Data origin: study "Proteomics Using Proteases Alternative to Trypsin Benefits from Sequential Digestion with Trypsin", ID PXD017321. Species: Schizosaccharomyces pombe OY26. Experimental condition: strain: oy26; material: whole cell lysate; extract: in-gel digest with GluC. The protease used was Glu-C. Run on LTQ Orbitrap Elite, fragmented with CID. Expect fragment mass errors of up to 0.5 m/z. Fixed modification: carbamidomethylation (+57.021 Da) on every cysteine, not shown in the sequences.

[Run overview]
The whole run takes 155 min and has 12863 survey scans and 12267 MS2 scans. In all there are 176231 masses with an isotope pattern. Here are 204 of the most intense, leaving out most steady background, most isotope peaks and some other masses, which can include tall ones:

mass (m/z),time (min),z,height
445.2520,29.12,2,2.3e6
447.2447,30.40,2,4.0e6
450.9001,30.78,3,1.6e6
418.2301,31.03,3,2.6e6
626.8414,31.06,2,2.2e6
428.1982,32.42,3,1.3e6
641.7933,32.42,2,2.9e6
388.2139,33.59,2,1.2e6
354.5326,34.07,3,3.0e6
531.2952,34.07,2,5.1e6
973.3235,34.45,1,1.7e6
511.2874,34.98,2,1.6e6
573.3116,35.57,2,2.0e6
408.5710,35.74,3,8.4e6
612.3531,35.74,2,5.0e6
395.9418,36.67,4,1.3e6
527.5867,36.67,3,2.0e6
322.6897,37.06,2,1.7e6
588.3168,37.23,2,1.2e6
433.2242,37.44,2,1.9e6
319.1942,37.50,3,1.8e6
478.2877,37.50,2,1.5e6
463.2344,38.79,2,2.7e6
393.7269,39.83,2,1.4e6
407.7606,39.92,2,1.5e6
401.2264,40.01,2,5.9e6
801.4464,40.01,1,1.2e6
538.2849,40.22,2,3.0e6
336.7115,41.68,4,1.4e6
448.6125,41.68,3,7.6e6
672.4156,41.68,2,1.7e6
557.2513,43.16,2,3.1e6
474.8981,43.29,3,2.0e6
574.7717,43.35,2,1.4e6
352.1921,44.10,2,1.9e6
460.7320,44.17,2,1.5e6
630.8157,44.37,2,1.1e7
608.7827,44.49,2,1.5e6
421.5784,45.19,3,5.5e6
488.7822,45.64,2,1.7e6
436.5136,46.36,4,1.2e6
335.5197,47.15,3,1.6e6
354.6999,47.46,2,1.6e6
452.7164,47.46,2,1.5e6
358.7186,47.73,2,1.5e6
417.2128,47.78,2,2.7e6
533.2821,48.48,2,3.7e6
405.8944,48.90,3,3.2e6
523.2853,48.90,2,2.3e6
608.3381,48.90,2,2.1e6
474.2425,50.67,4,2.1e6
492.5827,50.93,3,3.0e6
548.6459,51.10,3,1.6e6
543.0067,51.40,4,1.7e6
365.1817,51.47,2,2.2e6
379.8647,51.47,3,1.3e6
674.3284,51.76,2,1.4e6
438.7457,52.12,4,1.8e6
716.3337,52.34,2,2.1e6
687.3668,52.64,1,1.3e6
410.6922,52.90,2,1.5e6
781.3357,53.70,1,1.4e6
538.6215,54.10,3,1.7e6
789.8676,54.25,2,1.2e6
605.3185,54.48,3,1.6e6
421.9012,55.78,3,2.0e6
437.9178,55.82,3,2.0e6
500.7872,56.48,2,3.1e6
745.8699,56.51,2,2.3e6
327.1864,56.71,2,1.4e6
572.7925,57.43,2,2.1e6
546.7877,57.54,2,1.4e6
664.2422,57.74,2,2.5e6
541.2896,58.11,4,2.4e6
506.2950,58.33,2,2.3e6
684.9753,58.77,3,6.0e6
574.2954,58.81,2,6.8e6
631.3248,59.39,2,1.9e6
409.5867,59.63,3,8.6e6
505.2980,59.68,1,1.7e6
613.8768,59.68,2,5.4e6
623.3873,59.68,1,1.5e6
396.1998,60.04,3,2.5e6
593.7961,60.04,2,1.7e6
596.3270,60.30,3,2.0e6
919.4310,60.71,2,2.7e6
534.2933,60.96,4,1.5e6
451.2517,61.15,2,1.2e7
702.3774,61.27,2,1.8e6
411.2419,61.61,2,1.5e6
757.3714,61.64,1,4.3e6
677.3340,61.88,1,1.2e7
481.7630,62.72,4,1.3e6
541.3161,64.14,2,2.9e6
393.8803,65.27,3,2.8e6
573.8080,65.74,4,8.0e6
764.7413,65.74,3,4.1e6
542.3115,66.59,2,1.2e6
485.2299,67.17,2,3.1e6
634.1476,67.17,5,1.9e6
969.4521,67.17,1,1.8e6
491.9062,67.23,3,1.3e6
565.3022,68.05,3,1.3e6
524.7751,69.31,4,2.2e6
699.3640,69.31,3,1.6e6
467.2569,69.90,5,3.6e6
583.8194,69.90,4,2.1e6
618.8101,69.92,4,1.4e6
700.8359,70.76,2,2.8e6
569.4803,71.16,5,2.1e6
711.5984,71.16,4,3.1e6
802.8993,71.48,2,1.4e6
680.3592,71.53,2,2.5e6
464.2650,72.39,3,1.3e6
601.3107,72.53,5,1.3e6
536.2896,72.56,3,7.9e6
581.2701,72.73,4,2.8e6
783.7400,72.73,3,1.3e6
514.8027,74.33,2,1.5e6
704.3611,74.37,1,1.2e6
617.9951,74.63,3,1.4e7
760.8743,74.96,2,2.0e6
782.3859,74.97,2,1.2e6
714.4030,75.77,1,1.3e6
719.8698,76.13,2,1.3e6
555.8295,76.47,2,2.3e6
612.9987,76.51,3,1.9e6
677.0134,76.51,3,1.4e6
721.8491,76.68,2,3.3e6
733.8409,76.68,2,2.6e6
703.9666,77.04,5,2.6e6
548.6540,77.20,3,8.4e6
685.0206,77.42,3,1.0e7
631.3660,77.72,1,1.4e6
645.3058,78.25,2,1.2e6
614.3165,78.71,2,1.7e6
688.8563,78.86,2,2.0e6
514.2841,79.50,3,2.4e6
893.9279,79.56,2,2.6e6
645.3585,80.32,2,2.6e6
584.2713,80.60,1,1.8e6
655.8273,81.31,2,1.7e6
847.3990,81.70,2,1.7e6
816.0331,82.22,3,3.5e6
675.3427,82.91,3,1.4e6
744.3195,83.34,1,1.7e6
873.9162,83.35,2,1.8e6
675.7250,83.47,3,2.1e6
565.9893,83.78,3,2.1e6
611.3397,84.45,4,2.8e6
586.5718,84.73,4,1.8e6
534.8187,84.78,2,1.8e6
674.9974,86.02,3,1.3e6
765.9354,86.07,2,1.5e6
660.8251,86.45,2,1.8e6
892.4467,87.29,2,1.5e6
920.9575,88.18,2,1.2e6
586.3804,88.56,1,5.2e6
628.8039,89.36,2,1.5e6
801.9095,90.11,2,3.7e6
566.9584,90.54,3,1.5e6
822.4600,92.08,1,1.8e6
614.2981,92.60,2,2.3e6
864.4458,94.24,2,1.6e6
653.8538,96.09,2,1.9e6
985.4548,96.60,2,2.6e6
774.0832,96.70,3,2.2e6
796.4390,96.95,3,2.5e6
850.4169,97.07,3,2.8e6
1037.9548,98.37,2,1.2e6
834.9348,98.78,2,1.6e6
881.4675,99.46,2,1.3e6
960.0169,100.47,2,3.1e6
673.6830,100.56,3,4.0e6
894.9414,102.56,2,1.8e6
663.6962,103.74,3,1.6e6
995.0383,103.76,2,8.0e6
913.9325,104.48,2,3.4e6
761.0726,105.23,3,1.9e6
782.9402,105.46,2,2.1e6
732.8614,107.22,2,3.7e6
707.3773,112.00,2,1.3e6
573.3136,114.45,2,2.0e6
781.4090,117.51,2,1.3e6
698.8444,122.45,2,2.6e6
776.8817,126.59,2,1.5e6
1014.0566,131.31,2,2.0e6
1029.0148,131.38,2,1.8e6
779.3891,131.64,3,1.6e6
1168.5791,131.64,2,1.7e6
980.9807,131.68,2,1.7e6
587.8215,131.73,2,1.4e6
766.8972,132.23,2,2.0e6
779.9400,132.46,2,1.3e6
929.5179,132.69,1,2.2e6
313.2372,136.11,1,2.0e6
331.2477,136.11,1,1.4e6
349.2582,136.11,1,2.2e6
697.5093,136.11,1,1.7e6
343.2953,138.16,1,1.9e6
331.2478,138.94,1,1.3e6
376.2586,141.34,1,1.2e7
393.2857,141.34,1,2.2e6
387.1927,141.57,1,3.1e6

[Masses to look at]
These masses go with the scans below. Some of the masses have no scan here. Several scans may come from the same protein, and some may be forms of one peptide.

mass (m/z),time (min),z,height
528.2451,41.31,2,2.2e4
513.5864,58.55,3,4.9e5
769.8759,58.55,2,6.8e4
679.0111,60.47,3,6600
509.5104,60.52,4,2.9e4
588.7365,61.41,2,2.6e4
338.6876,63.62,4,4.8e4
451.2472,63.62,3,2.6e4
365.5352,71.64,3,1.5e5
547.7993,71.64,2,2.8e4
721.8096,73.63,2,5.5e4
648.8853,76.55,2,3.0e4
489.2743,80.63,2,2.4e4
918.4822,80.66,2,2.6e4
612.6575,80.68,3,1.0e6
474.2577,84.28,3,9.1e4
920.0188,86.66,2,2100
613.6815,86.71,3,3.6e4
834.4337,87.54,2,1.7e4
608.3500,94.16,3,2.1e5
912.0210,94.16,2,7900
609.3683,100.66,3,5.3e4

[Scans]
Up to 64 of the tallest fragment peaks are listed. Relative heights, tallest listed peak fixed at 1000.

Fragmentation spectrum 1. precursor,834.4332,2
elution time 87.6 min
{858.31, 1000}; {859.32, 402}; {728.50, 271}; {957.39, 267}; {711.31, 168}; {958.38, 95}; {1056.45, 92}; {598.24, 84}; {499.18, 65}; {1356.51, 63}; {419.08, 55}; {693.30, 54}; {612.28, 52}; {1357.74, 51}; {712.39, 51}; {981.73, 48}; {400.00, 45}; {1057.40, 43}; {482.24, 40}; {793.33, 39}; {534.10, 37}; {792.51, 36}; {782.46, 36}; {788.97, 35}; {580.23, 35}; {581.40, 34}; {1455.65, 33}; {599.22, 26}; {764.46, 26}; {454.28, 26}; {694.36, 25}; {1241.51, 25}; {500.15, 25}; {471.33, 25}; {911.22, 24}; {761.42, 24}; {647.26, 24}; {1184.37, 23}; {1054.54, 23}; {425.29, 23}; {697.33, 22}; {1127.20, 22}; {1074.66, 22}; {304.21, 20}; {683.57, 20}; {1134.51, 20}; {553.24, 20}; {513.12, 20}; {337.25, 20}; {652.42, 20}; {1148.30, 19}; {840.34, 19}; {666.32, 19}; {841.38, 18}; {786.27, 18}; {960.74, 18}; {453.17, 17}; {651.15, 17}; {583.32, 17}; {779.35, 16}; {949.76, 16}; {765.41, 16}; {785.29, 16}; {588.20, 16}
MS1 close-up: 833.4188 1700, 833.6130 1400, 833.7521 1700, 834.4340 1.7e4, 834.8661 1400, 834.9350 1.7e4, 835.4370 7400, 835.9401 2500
Hits:
1. VIVN(+0.98)GQVVPNLDDRE: secure
Protein: Putative zinc protease mug138 (mug138, O14077)
Labelled peaks: y2 at 304.21, y3 at 419.08, y4 at 534.10, y5 at 647.26, y7 at 858.31, y8 at 957.39, y9 at 1056.45, y10 at 1184.37, y11 at 1241.51, y12 at 1356.51, y13 at 1455.65, y13^2 at 728.50, b6 at 612.28, b7 at 711.31, b11 at 1134.51, y7-H2O at 840.34, b7-H2O at 693.30, b8-H2O at 792.51, b8-NH3 at 793.33, a8 at 782.46, b7 M+1 at 712.39, y7 M+1 at 859.32, y8 M+1 at 958.38, y9 M+1 at 1057.40

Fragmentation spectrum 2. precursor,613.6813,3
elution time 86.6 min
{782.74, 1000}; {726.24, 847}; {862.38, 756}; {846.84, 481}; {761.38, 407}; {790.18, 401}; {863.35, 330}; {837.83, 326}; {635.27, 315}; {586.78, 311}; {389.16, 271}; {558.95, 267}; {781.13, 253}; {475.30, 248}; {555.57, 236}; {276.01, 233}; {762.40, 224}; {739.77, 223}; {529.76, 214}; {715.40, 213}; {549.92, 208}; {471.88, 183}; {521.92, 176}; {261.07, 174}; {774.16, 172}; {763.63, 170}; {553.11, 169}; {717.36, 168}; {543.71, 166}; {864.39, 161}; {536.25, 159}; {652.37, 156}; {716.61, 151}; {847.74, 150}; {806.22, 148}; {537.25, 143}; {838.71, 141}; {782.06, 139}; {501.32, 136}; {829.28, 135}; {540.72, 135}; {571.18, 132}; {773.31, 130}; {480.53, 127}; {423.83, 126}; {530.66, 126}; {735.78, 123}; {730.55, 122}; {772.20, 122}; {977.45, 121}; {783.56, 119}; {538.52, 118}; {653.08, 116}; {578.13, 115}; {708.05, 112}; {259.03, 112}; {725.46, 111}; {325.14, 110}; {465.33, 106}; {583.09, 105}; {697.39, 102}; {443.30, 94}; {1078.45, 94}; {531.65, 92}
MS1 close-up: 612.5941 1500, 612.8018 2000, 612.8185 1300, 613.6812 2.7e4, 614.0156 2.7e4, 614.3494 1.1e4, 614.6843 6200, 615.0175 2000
Hits:
1. M(+15.99)QIFVKTLTGKTITLE: secure
Protein: Ubiquitin-ribosomal protein eL40A fusion protein (ubi1, P0CH06) (or a close relative)
Labelled peaks: y2 at 261.07, y4 at 475.30, y7 at 761.38, y8 at 862.38, y12^2 at 652.37, y13^2 at 726.24, y14^2 at 782.74, b2 at 276.01, b3 at 389.16, b4 at 536.25, b5 at 635.27, b8 at 977.45, b9 at 1078.45, b14^2 at 790.18, b2-NH3 at 259.03, b13-H2O^2 at 730.55, y15^2 or b15^2 at 846.84, y7 M+1 at 762.40, y8 M+1 at 863.35

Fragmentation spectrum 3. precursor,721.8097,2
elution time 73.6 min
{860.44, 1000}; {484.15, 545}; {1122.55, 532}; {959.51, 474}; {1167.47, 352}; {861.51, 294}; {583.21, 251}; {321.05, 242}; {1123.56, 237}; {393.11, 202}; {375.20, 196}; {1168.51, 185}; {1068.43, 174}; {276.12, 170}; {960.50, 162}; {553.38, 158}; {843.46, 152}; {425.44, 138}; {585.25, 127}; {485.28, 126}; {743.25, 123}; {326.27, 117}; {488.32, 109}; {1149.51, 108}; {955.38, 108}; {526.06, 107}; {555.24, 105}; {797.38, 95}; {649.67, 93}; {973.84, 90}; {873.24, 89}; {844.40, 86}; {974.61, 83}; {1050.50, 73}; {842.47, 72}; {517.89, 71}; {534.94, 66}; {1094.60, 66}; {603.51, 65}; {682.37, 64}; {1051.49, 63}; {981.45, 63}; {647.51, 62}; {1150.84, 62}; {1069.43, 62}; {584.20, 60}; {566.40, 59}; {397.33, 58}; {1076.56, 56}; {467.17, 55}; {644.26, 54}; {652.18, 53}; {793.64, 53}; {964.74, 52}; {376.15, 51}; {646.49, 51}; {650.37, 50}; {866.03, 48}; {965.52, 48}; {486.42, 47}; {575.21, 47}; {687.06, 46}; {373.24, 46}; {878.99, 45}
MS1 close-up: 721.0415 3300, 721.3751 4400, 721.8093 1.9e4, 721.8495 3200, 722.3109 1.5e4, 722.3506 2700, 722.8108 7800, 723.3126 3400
Hits:
1. CCYVCPDIVKE: secure
Protein: Actin-related protein 3 (act2, P32390)
Labelled peaks: y2 at 276.12, y3 at 375.20, y4 at 488.32, y7 at 860.44, y8 at 959.51, y9 at 1122.55, b2 at 321.05, b3 at 484.15, b4 at 583.21, b5 at 743.25, b7 at 955.38, b8 at 1068.43, b9 at 1167.47, y5-H2O at 585.25, y6-H2O at 682.37, y7-H2O at 842.47, y7-NH3 at 843.46, b8-H2O at 1050.50, b9-H2O at 1149.51, a4 at 555.24, y3 M+1 at 376.15, b3 M+1 at 485.28, b4 M+1 at 584.20, y7-NH3 M+1 at 844.40, y7 M+1 at 861.51, y8 M+1 at 960.50, b8 M+1 at 1069.43, y9 M+1 at 1123.56, b9 M+1 at 1168.51

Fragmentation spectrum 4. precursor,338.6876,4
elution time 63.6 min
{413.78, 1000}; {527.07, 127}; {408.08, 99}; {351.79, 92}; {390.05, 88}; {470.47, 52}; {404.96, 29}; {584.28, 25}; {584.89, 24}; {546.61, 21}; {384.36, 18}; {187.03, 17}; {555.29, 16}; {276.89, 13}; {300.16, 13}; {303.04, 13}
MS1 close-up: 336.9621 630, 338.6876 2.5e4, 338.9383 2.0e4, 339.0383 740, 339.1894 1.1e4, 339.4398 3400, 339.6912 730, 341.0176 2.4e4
Hits:
1. LADLMKKFEKE: secure
Protein: Eukaryotic translation initiation factor 2 subunit alpha (tif211, P56286)
Labelled peaks: y7^2 at 470.47, y8^2 at 527.07, y8^3 at 351.79, y9^2 at 584.28, y9^3 at 390.05, y10^3 at 413.78, b3 at 300.16

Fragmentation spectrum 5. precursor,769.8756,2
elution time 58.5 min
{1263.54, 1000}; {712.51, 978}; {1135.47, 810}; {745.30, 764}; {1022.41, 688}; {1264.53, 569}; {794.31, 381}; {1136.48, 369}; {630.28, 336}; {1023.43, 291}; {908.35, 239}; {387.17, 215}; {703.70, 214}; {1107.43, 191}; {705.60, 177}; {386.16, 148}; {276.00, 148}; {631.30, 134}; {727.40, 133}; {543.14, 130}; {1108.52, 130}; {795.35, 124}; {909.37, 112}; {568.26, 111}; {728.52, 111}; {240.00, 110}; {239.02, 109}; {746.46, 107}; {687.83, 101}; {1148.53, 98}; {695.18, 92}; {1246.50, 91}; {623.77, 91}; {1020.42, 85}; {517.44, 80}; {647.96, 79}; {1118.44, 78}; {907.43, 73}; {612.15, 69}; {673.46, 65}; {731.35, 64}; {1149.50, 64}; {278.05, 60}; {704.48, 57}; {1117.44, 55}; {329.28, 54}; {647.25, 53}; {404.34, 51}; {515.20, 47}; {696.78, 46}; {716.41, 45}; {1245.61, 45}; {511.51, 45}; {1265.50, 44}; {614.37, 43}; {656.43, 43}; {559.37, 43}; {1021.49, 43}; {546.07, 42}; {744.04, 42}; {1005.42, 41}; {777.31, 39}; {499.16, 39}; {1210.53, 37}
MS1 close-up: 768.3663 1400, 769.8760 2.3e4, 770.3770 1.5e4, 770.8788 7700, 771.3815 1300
Hits:
1. DGRTLSDYNIQKE: secure
Protein: Ubiquitin-ribosomal protein eL40A fusion protein (ubi1, P0CH06) (or a close relative)
Labelled peaks: y2 at 276.00, y3 at 404.34, y4 at 517.44, y5 at 631.30, y6 at 794.31, y7 at 909.37, y10 at 1210.53, y12^2 at 712.51, b5 at 543.14, b6 at 630.28, b7 at 745.30, b8 at 908.35, b9 at 1022.41, b10 at 1135.47, b10^2 at 568.26, b11 at 1263.54, y3-H2O at 386.16, y3-NH3 at 387.17, y5-NH3 at 614.37, y6-NH3 at 777.31, b9-NH3 at 1005.42, b10-H2O at 1117.44, b10-NH3 at 1118.44, b11-H2O at 1245.61, b11-NH3 at 1246.50, a5 at 515.20, b7 M+1 at 746.46, y6 M+1 at 795.35, b9 M+1 at 1023.43, b10 M+1 at 1136.48, b11 M+1 at 1264.53

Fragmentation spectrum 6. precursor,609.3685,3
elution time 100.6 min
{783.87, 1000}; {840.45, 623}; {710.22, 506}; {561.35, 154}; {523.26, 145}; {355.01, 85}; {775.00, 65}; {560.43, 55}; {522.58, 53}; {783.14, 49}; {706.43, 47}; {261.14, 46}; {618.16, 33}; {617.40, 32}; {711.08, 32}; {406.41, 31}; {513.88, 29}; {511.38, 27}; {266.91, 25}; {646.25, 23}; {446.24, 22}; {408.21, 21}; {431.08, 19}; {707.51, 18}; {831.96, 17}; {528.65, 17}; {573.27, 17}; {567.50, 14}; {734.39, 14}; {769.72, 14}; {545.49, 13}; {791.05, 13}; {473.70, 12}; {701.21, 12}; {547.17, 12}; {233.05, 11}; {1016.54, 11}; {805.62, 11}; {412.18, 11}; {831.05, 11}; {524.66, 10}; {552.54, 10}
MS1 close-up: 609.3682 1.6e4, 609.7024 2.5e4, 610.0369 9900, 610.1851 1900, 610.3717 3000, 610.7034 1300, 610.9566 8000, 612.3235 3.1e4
Hits:
1. VKRIQSVPLVIGQFLE: secure
Protein: 26S proteasome regulatory subunit 6B homolog (rpt3, O74894)
Labelled peaks: y2 at 261.14, y3 at 408.21, y6 at 706.43, b9^2 at 511.38, b10^2 at 561.35, b11^2 at 617.40, b12^2 at 646.25, b13^2 at 710.22, b14^2 at 783.87, b15^2 at 840.45, y6 M+1 at 707.51

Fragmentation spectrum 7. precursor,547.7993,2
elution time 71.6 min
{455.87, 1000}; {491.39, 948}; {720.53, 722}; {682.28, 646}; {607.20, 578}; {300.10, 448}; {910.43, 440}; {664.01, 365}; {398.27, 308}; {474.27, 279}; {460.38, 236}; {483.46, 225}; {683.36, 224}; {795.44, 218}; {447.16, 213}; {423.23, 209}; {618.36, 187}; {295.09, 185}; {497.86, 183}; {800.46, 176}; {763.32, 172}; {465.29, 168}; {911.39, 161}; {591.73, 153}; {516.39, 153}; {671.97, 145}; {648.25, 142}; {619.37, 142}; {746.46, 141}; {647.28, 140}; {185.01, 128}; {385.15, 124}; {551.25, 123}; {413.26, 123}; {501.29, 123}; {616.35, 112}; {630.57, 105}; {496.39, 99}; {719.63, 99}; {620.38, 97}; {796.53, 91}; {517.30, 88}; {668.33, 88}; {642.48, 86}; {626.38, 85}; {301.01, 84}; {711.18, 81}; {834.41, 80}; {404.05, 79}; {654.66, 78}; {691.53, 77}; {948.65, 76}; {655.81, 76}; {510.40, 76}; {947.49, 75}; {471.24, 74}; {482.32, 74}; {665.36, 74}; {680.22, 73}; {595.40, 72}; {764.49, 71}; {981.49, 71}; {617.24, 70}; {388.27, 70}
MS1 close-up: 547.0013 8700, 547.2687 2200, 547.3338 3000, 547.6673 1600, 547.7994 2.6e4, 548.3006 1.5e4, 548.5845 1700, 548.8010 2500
Relative to scan 4, this peptide measures about 257.14 Da lighter. Shared peaks include scan 4's b3. Moved by the same mass, divided by the ion's charge: scan 4's y8^2 to 398.27 (y6^2 here), y9^2 to 455.87 (y7^2 here).
Hits:
1. LADLMKKFE: secure
Protein: Eukaryotic translation initiation factor 2 subunit alpha (tif211, P56286)
Labelled peaks: y2 at 295.09, y3 at 423.23, y4 at 551.25, y5 at 682.28, y6 at 795.44, y6^2 at 398.27, y7 at 910.43, y7^2 at 455.87, y8 at 981.49, y8^2 at 491.39, b2 at 185.01, b3 at 300.10, b4 at 413.26, b7 at 800.46, b8 at 947.49, y5-NH3 at 665.36, y8-H2O^2 at 482.32, y5 M+1 at 683.36, y6 M+1 at 796.53, y7 M+1 at 911.39

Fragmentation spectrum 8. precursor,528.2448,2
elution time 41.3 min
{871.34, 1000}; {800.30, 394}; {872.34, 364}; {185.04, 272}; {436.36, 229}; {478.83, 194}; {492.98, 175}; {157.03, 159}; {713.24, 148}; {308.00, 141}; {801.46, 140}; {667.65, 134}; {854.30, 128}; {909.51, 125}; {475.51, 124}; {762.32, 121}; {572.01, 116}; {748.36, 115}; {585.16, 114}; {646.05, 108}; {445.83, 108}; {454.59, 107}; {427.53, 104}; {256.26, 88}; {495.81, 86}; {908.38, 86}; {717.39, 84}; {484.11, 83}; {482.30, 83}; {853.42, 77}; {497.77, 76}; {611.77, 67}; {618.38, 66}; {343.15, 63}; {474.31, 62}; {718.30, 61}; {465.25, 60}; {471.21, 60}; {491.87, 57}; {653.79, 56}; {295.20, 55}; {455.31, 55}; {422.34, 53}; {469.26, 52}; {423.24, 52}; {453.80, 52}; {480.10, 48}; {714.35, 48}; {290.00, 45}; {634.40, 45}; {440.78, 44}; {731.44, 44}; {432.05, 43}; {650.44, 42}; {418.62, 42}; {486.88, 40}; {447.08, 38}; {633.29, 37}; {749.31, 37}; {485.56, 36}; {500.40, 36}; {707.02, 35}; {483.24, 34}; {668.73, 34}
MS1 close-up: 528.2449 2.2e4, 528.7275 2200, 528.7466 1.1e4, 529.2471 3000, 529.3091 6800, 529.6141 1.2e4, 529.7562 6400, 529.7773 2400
Hits:
1. ALASKYNCE: secure
Protein: Ubiquitin-ribosomal protein eL40A fusion protein (ubi1, P0CH06)
Labelled peaks: y2 at 308.00, y4 at 585.16, y5 at 713.24, y6 at 800.30, y7 at 871.34, y7^2 at 436.36, y8^2 at 492.98, b2 at 185.04, b3 at 256.26, b4 at 343.15, b5 at 471.21, b6 at 634.40, b7 at 748.36, b8 at 908.38, y2-H2O at 290.00, y7-NH3 at 854.30, b7-NH3 at 731.44, a2 at 157.03, y5 M+1 at 714.35, b7 M+1 at 749.31, y6 M+1 at 801.46, y7 M+1 at 872.34

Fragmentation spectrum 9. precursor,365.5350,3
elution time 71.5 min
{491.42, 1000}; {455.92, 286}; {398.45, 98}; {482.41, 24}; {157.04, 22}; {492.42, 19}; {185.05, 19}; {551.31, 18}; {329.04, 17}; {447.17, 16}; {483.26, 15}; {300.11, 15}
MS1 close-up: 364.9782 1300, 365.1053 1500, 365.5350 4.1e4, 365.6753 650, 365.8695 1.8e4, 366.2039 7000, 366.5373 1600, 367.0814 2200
The same neutral mass as scan 7, at another charge and at about the same time. Recurring here: that scan's y4, y6^2, y7^2 and y8^2.
Hits:
1. LADLMKKFE: secure
Protein: Eukaryotic translation initiation factor 2 subunit alpha (tif211, P56286)
Labelled peaks: y4 at 551.31, y6^2 at 398.45, y7^2 at 455.92, y8^2 at 491.42, y8-H2O^2 at 482.41, a2 at 157.04

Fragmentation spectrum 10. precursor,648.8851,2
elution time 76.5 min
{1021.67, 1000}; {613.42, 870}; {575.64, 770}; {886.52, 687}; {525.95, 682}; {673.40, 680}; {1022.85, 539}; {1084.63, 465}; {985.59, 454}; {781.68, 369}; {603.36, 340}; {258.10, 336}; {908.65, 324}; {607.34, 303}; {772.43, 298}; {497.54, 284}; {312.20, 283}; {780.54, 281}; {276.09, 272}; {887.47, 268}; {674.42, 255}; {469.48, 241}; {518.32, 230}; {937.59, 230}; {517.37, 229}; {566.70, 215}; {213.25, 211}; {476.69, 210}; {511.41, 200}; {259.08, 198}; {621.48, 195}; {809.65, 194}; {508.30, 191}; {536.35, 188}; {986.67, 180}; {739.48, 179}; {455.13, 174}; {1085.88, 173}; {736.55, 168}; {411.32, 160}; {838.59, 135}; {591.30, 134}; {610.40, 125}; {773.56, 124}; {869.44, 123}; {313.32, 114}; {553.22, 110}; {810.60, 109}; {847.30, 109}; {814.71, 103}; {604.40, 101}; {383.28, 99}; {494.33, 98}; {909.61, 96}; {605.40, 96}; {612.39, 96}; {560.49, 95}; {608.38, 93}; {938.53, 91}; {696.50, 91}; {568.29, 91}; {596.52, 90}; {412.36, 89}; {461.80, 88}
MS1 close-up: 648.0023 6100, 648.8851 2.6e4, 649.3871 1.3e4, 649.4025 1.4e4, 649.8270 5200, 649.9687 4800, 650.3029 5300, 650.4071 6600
Hits:
1. LVVVNVRQIQE: secure
Protein: Eukaryotic translation initiation factor 2 subunit alpha (tif211, P56286)
Labelled peaks: y2 at 276.09, y4 at 517.37, y5 at 673.40, y6 at 772.43, y7 at 886.52, y8 at 985.59, y9 at 1084.63, b2 at 213.25, b3 at 312.20, b4 at 411.32, b7 at 780.54, b8 at 908.65, b9 at 1021.67, b10^2 at 575.64, y2-H2O at 258.10, y7-NH3 at 869.44, b5-NH3 at 508.30, a4 at 383.28, y5 M+1 at 674.42, y6 M+1 at 773.56, y7 M+1 at 887.47, b8 M+1 at 909.61, y8 M+1 at 986.67, b9 M+1 at 1022.85

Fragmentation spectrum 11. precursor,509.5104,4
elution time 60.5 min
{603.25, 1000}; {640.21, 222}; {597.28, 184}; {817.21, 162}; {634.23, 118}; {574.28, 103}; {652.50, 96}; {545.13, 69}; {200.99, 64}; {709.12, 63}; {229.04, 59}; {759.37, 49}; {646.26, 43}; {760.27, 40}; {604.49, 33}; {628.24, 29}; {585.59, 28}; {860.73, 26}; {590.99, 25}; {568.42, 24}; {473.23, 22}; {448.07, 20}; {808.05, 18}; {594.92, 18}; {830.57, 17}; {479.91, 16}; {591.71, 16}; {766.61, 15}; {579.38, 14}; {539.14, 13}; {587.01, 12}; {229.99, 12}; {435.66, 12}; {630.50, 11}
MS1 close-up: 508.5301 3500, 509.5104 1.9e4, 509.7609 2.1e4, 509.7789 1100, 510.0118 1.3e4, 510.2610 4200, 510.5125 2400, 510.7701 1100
Hits:
1. VESSDTIDNVKSKIQDKE: secure
Protein: Ubiquitin-ribosomal protein eL40A fusion protein (ubi1, P0CH06) (or a close relative)
Labelled peaks: y11^2 at 652.50, y12^2 at 709.12, y14^2 at 817.21, y14^3 at 545.13, y15^2 at 860.73, y15^3 at 574.28, y16^3 at 603.25, y17^3 at 646.26, b2 at 229.04, y17-H2O^3 at 640.21, a2 at 200.99

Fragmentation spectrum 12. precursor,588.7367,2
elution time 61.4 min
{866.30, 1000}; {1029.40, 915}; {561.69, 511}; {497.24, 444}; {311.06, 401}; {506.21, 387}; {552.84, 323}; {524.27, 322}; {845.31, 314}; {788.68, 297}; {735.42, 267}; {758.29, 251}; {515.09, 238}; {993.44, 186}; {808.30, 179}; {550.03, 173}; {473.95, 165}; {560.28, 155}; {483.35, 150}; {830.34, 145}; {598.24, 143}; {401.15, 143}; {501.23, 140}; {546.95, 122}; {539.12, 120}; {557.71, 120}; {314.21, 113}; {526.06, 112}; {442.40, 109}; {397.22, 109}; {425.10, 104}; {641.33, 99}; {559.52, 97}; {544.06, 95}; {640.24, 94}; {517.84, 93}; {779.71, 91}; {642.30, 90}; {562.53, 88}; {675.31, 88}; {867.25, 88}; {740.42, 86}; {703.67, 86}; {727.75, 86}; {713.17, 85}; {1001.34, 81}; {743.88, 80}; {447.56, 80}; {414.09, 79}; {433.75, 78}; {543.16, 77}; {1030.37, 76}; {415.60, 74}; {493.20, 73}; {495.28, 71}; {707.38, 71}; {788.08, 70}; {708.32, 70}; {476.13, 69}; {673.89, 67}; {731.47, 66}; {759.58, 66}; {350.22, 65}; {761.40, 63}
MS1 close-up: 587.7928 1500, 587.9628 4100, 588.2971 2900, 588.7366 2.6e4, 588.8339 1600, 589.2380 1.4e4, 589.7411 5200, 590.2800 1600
Hits:
1. (+42.01)-STTSCRMYE: secure
Protein: Eukaryotic translation initiation factor 2 subunit alpha (tif211, P56286)
Labelled peaks: y2 at 311.06, y4 at 598.24, y5 at 758.29, y6 at 845.31, y7^2 at 473.95, y8^2 at 524.27, b6 at 735.42, b7 at 866.30, b7^2 at 433.75, b8 at 1029.40, y6-H2O^2 at 414.09, b3-H2O at 314.21, b4-H2O at 401.15, a6 at 707.38, b7 M+1 at 867.25

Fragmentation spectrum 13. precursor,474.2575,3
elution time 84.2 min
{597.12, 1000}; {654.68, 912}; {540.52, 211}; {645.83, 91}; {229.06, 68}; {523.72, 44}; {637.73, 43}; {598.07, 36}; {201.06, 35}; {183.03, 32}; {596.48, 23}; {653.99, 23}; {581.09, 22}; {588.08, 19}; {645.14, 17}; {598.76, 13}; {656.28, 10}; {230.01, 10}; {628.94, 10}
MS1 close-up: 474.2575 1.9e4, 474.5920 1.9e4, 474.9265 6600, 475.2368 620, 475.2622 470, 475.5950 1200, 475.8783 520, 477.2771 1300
Hits:
1. IDLYNRWKALE: secure
Protein: 26S proteasome regulatory subunit 6B homolog (rpt3, O74894)
Labelled peaks: y8^2 at 540.52, y9^2 at 597.12, y10^2 at 654.68, b2 at 229.06, b9^2 at 581.09, b10^2 at 637.73, a2 at 201.06, y10-NH3^2 or y10-H2O^2 at 645.83

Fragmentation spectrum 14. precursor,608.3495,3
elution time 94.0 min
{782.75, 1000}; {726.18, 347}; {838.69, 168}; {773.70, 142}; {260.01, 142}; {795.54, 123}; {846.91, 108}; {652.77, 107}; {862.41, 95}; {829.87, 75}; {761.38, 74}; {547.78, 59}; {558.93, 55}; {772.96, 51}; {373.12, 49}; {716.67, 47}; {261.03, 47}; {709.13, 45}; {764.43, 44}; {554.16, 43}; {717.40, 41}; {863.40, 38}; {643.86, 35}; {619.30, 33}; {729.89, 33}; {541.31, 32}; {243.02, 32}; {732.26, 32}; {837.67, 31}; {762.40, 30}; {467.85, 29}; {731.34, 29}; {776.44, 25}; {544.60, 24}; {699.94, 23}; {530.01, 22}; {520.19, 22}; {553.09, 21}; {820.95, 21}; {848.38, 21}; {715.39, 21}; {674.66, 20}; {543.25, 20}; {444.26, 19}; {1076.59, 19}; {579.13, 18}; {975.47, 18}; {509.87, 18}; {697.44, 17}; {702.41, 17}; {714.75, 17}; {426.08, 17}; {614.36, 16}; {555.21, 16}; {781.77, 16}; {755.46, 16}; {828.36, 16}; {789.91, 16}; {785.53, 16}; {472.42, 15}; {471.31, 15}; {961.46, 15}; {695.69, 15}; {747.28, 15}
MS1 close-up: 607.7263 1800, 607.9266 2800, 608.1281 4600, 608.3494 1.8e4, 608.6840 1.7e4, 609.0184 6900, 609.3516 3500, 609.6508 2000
Relative to scan 2, this peptide measures about 16.00 Da lighter. The peaks in common include scan 2's y7, y8, y12^2, y13^2 and y14^2. Shifted by that mass: that scan's b2 to 260.01, b3 to 373.12, b4 to 520.19, b5 to 619.30, b8 to 961.46.
Hits:
1. MQIFVKTLTGKTITLE: secure
Protein: Ubiquitin-ribosomal protein eL40A fusion protein (ubi1, P0CH06) (or a close relative)
Labelled peaks: y7 at 761.38, y8 at 862.41, y9 at 975.47, y10 at 1076.59, y12^2 at 652.77, y13^2 at 726.18, y14^2 at 782.75, y15^2 at 846.91, b2 at 260.01, b3 at 373.12, b4 at 520.19, b5 at 619.30, b7 at 848.38, b8 at 961.46, b13^2 at 731.34, b15^2 at 838.69, y14-H2O^2 or b14-NH3^2 at 773.70, y7 M+1 at 762.40, y8 M+1 at 863.40

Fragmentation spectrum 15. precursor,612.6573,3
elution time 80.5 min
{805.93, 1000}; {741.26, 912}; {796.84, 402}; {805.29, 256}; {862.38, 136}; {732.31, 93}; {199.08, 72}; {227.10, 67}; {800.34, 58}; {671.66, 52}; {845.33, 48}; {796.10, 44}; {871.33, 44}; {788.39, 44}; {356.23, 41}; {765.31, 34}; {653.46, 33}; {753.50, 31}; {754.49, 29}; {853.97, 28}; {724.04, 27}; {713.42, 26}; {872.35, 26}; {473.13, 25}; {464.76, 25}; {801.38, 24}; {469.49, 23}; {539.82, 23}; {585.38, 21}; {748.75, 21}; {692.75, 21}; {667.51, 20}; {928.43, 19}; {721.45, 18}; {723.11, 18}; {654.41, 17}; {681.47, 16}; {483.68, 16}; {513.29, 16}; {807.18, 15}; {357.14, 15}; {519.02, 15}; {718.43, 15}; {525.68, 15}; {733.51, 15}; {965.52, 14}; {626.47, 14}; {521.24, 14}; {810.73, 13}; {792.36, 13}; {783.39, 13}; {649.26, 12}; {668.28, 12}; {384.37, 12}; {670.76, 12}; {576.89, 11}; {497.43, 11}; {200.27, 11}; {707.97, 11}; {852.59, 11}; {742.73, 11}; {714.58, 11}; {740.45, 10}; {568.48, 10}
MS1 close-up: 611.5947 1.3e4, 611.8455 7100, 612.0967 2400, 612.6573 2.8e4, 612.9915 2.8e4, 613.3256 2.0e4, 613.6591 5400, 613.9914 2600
Compared with scan 8, this peptide measures about 780.48 Da heavier. The peaks in common include that scan's y5, y6 and y7.
Hits:
1. IIEPSLKALASKYNCE: secure
Protein: Ubiquitin-ribosomal protein eL40A fusion protein (ubi1, P0CH06)
Labelled peaks: y5 at 713.42, y6 at 800.34, y7 at 871.33, y13^2 at 741.26, y14^2 at 805.29, y15^2 at 862.38, b2 at 227.10, b3 at 356.23, b6 at 653.46, a7 at 753.50, y13-NH3^2 or y13-H2O^2 at 732.31, y14-H2O^2 or y14-NH3^2 at 796.84, b6 M+1 at 654.41, y5 M+1 at 714.58, y6 M+1 at 801.38, y7 M+1 at 872.35

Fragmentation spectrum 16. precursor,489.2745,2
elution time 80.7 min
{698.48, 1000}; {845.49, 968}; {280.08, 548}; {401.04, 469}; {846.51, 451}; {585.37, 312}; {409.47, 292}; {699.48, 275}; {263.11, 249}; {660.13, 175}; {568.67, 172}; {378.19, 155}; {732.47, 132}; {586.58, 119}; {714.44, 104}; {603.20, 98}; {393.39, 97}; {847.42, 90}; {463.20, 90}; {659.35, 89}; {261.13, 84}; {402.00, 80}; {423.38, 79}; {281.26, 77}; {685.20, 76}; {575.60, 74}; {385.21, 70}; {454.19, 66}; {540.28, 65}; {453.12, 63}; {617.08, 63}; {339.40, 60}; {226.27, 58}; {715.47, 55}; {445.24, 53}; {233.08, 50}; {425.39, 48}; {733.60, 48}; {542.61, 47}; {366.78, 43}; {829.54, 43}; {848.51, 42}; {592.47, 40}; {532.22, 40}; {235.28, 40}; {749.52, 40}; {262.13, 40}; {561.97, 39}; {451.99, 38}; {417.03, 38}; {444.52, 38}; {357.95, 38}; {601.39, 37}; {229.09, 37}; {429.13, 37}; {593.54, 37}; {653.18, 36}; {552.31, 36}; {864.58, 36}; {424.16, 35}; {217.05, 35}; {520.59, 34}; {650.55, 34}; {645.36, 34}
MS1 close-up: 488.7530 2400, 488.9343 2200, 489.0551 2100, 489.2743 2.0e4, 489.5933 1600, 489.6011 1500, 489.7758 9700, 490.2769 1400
Hits:
1. IDRSLLFN: secure
Protein: Putative zinc protease mug138 (mug138, O14077)
Labelled peaks: y2 at 280.08, y3 at 393.39, y6 at 749.52, y7 at 864.58, b2 at 229.09, b3 at 385.21, b5 at 585.37, b6 at 698.48, b7 at 845.49, y2-NH3 at 263.11, y6-NH3 at 732.47, b4-H2O at 454.19, b6 M+1 at 699.48, y6-NH3 M+1 at 733.60, b7 M+1 at 846.51

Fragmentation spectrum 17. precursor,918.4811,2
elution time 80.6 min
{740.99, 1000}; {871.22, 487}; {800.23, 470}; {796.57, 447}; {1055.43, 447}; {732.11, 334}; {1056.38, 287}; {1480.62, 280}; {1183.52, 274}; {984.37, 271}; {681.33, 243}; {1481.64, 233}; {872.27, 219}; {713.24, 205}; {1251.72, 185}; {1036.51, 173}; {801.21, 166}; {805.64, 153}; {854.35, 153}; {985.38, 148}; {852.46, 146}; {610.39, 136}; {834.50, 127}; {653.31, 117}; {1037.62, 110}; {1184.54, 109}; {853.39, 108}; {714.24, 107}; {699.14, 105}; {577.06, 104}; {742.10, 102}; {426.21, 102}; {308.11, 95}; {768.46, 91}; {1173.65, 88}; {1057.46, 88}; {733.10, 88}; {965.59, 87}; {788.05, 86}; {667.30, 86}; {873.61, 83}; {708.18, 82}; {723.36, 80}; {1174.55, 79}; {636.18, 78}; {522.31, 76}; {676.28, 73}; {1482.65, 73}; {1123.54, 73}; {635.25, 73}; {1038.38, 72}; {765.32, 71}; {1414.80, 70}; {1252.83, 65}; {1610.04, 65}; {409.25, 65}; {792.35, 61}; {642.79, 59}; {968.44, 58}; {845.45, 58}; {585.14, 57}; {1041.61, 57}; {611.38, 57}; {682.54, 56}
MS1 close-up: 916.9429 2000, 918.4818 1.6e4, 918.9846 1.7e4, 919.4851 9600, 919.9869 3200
The same neutral mass as scan 15, at another charge and at about the same time. Shared peaks include that scan's b6, y5, y6, y7, y13^2 and y14^2.
Hits:
1. IIEPSLKALASKYNCE: secure
Protein: Ubiquitin-ribosomal protein eL40A fusion protein (ubi1, P0CH06)
Labelled peaks: y2 at 308.11, y4 at 585.14, y5 at 713.24, y6 at 800.23, y7 at 871.22, y8 at 984.37, y9 at 1055.43, y10 at 1183.52, y13 at 1480.62, y13^2 at 740.99, y14^2 at 805.64, b6 at 653.31, b8 at 852.46, b9 at 965.59, b10 at 1036.51, b11 at 1123.54, b12 at 1251.72, b13 at 1414.80, y7-NH3 at 854.35, y14-H2O^2 at 796.57, b5-H2O at 522.31, b6-H2O at 635.25, b8-H2O at 834.50, y5 M+1 at 714.24, y6 M+1 at 801.21, y7 M+1 at 872.27, y8 M+1 at 985.38, b10 M+1 at 1037.62, y9 M+1 at 1056.38, y10 M+1 at 1184.54, b12 M+1 at 1252.83, y13 M+1 at 1481.64

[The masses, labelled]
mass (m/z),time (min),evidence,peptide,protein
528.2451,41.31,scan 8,ALASKYNCE,ubi1
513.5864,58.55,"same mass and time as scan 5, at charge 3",DGRTLSDYNIQKE,ubi1 (or a close relative)
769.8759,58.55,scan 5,DGRTLSDYNIQKE,ubi1 (or a close relative)
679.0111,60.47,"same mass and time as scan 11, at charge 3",VESSDTIDNVKSKIQDKE,ubi1 (or a close relative)
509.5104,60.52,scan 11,VESSDTIDNVKSKIQDKE,ubi1 (or a close relative)
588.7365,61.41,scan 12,(+42.01)-STTSCRMYE,tif211
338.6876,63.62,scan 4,LADLMKKFEKE,tif211
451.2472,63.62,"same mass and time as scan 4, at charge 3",LADLMKKFEKE,tif211
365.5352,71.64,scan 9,LADLMKKFE,tif211
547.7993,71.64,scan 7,LADLMKKFE,tif211
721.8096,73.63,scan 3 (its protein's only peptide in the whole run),CCYVCPDIVKE,act2 (rests on one peptide)
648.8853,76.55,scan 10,LVVVNVRQIQE,tif211
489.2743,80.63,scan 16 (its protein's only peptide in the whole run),IDRSLLFN,mug138 (rests on one peptide)
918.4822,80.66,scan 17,IIEPSLKALASKYNCE,ubi1
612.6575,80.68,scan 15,IIEPSLKALASKYNCE,ubi1
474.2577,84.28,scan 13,IDLYNRWKALE,rpt3
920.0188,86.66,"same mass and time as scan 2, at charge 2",M(+15.99)QIFVKTLTGKTITLE,ubi1 (or a close relative)
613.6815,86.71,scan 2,M(+15.99)QIFVKTLTGKTITLE,ubi1 (or a close relative)
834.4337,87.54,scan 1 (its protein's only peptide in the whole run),VIVN(+0.98)GQVVPNLDDRE,mug138 (rests on one peptide)
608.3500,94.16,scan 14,MQIFVKTLTGKTITLE,ubi1 (or a close relative)
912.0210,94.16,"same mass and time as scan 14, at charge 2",MQIFVKTLTGKTITLE,ubi1 (or a close relative)
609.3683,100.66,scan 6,VKRIQSVPLVIGQFLE,rpt3

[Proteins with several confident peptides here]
- Scans 1 and 16: 2 peptides of Putative zinc protease mug138 (mug138, O14077). These scans cover residues 9-23 and 962-969 of its 969 residues.
- Scans 2, 5, 8, 11, 14, 15 and 17: 5 peptides of Ubiquitin-ribosomal protein eL40A fusion protein (ubi1, P0CH06). These scans cover residues 1-34, 52-64 and 77-92 of its 128 residues. 3 of the peptides could also come from a close relative.
- Scans 4, 7, 9, 10 and 12: 4 peptides of Eukaryotic translation initiation factor 2 subunit alpha (tif211, P56286). These scans cover residues 2-10, 19-29 and 280-290 of its 306 residues.
- Scans 6 and 13: 2 peptides of 26S proteasome regulatory subunit 6B homolog (rpt3, O74894). These scans cover residues 7-17 and 48-63 of its 389 residues.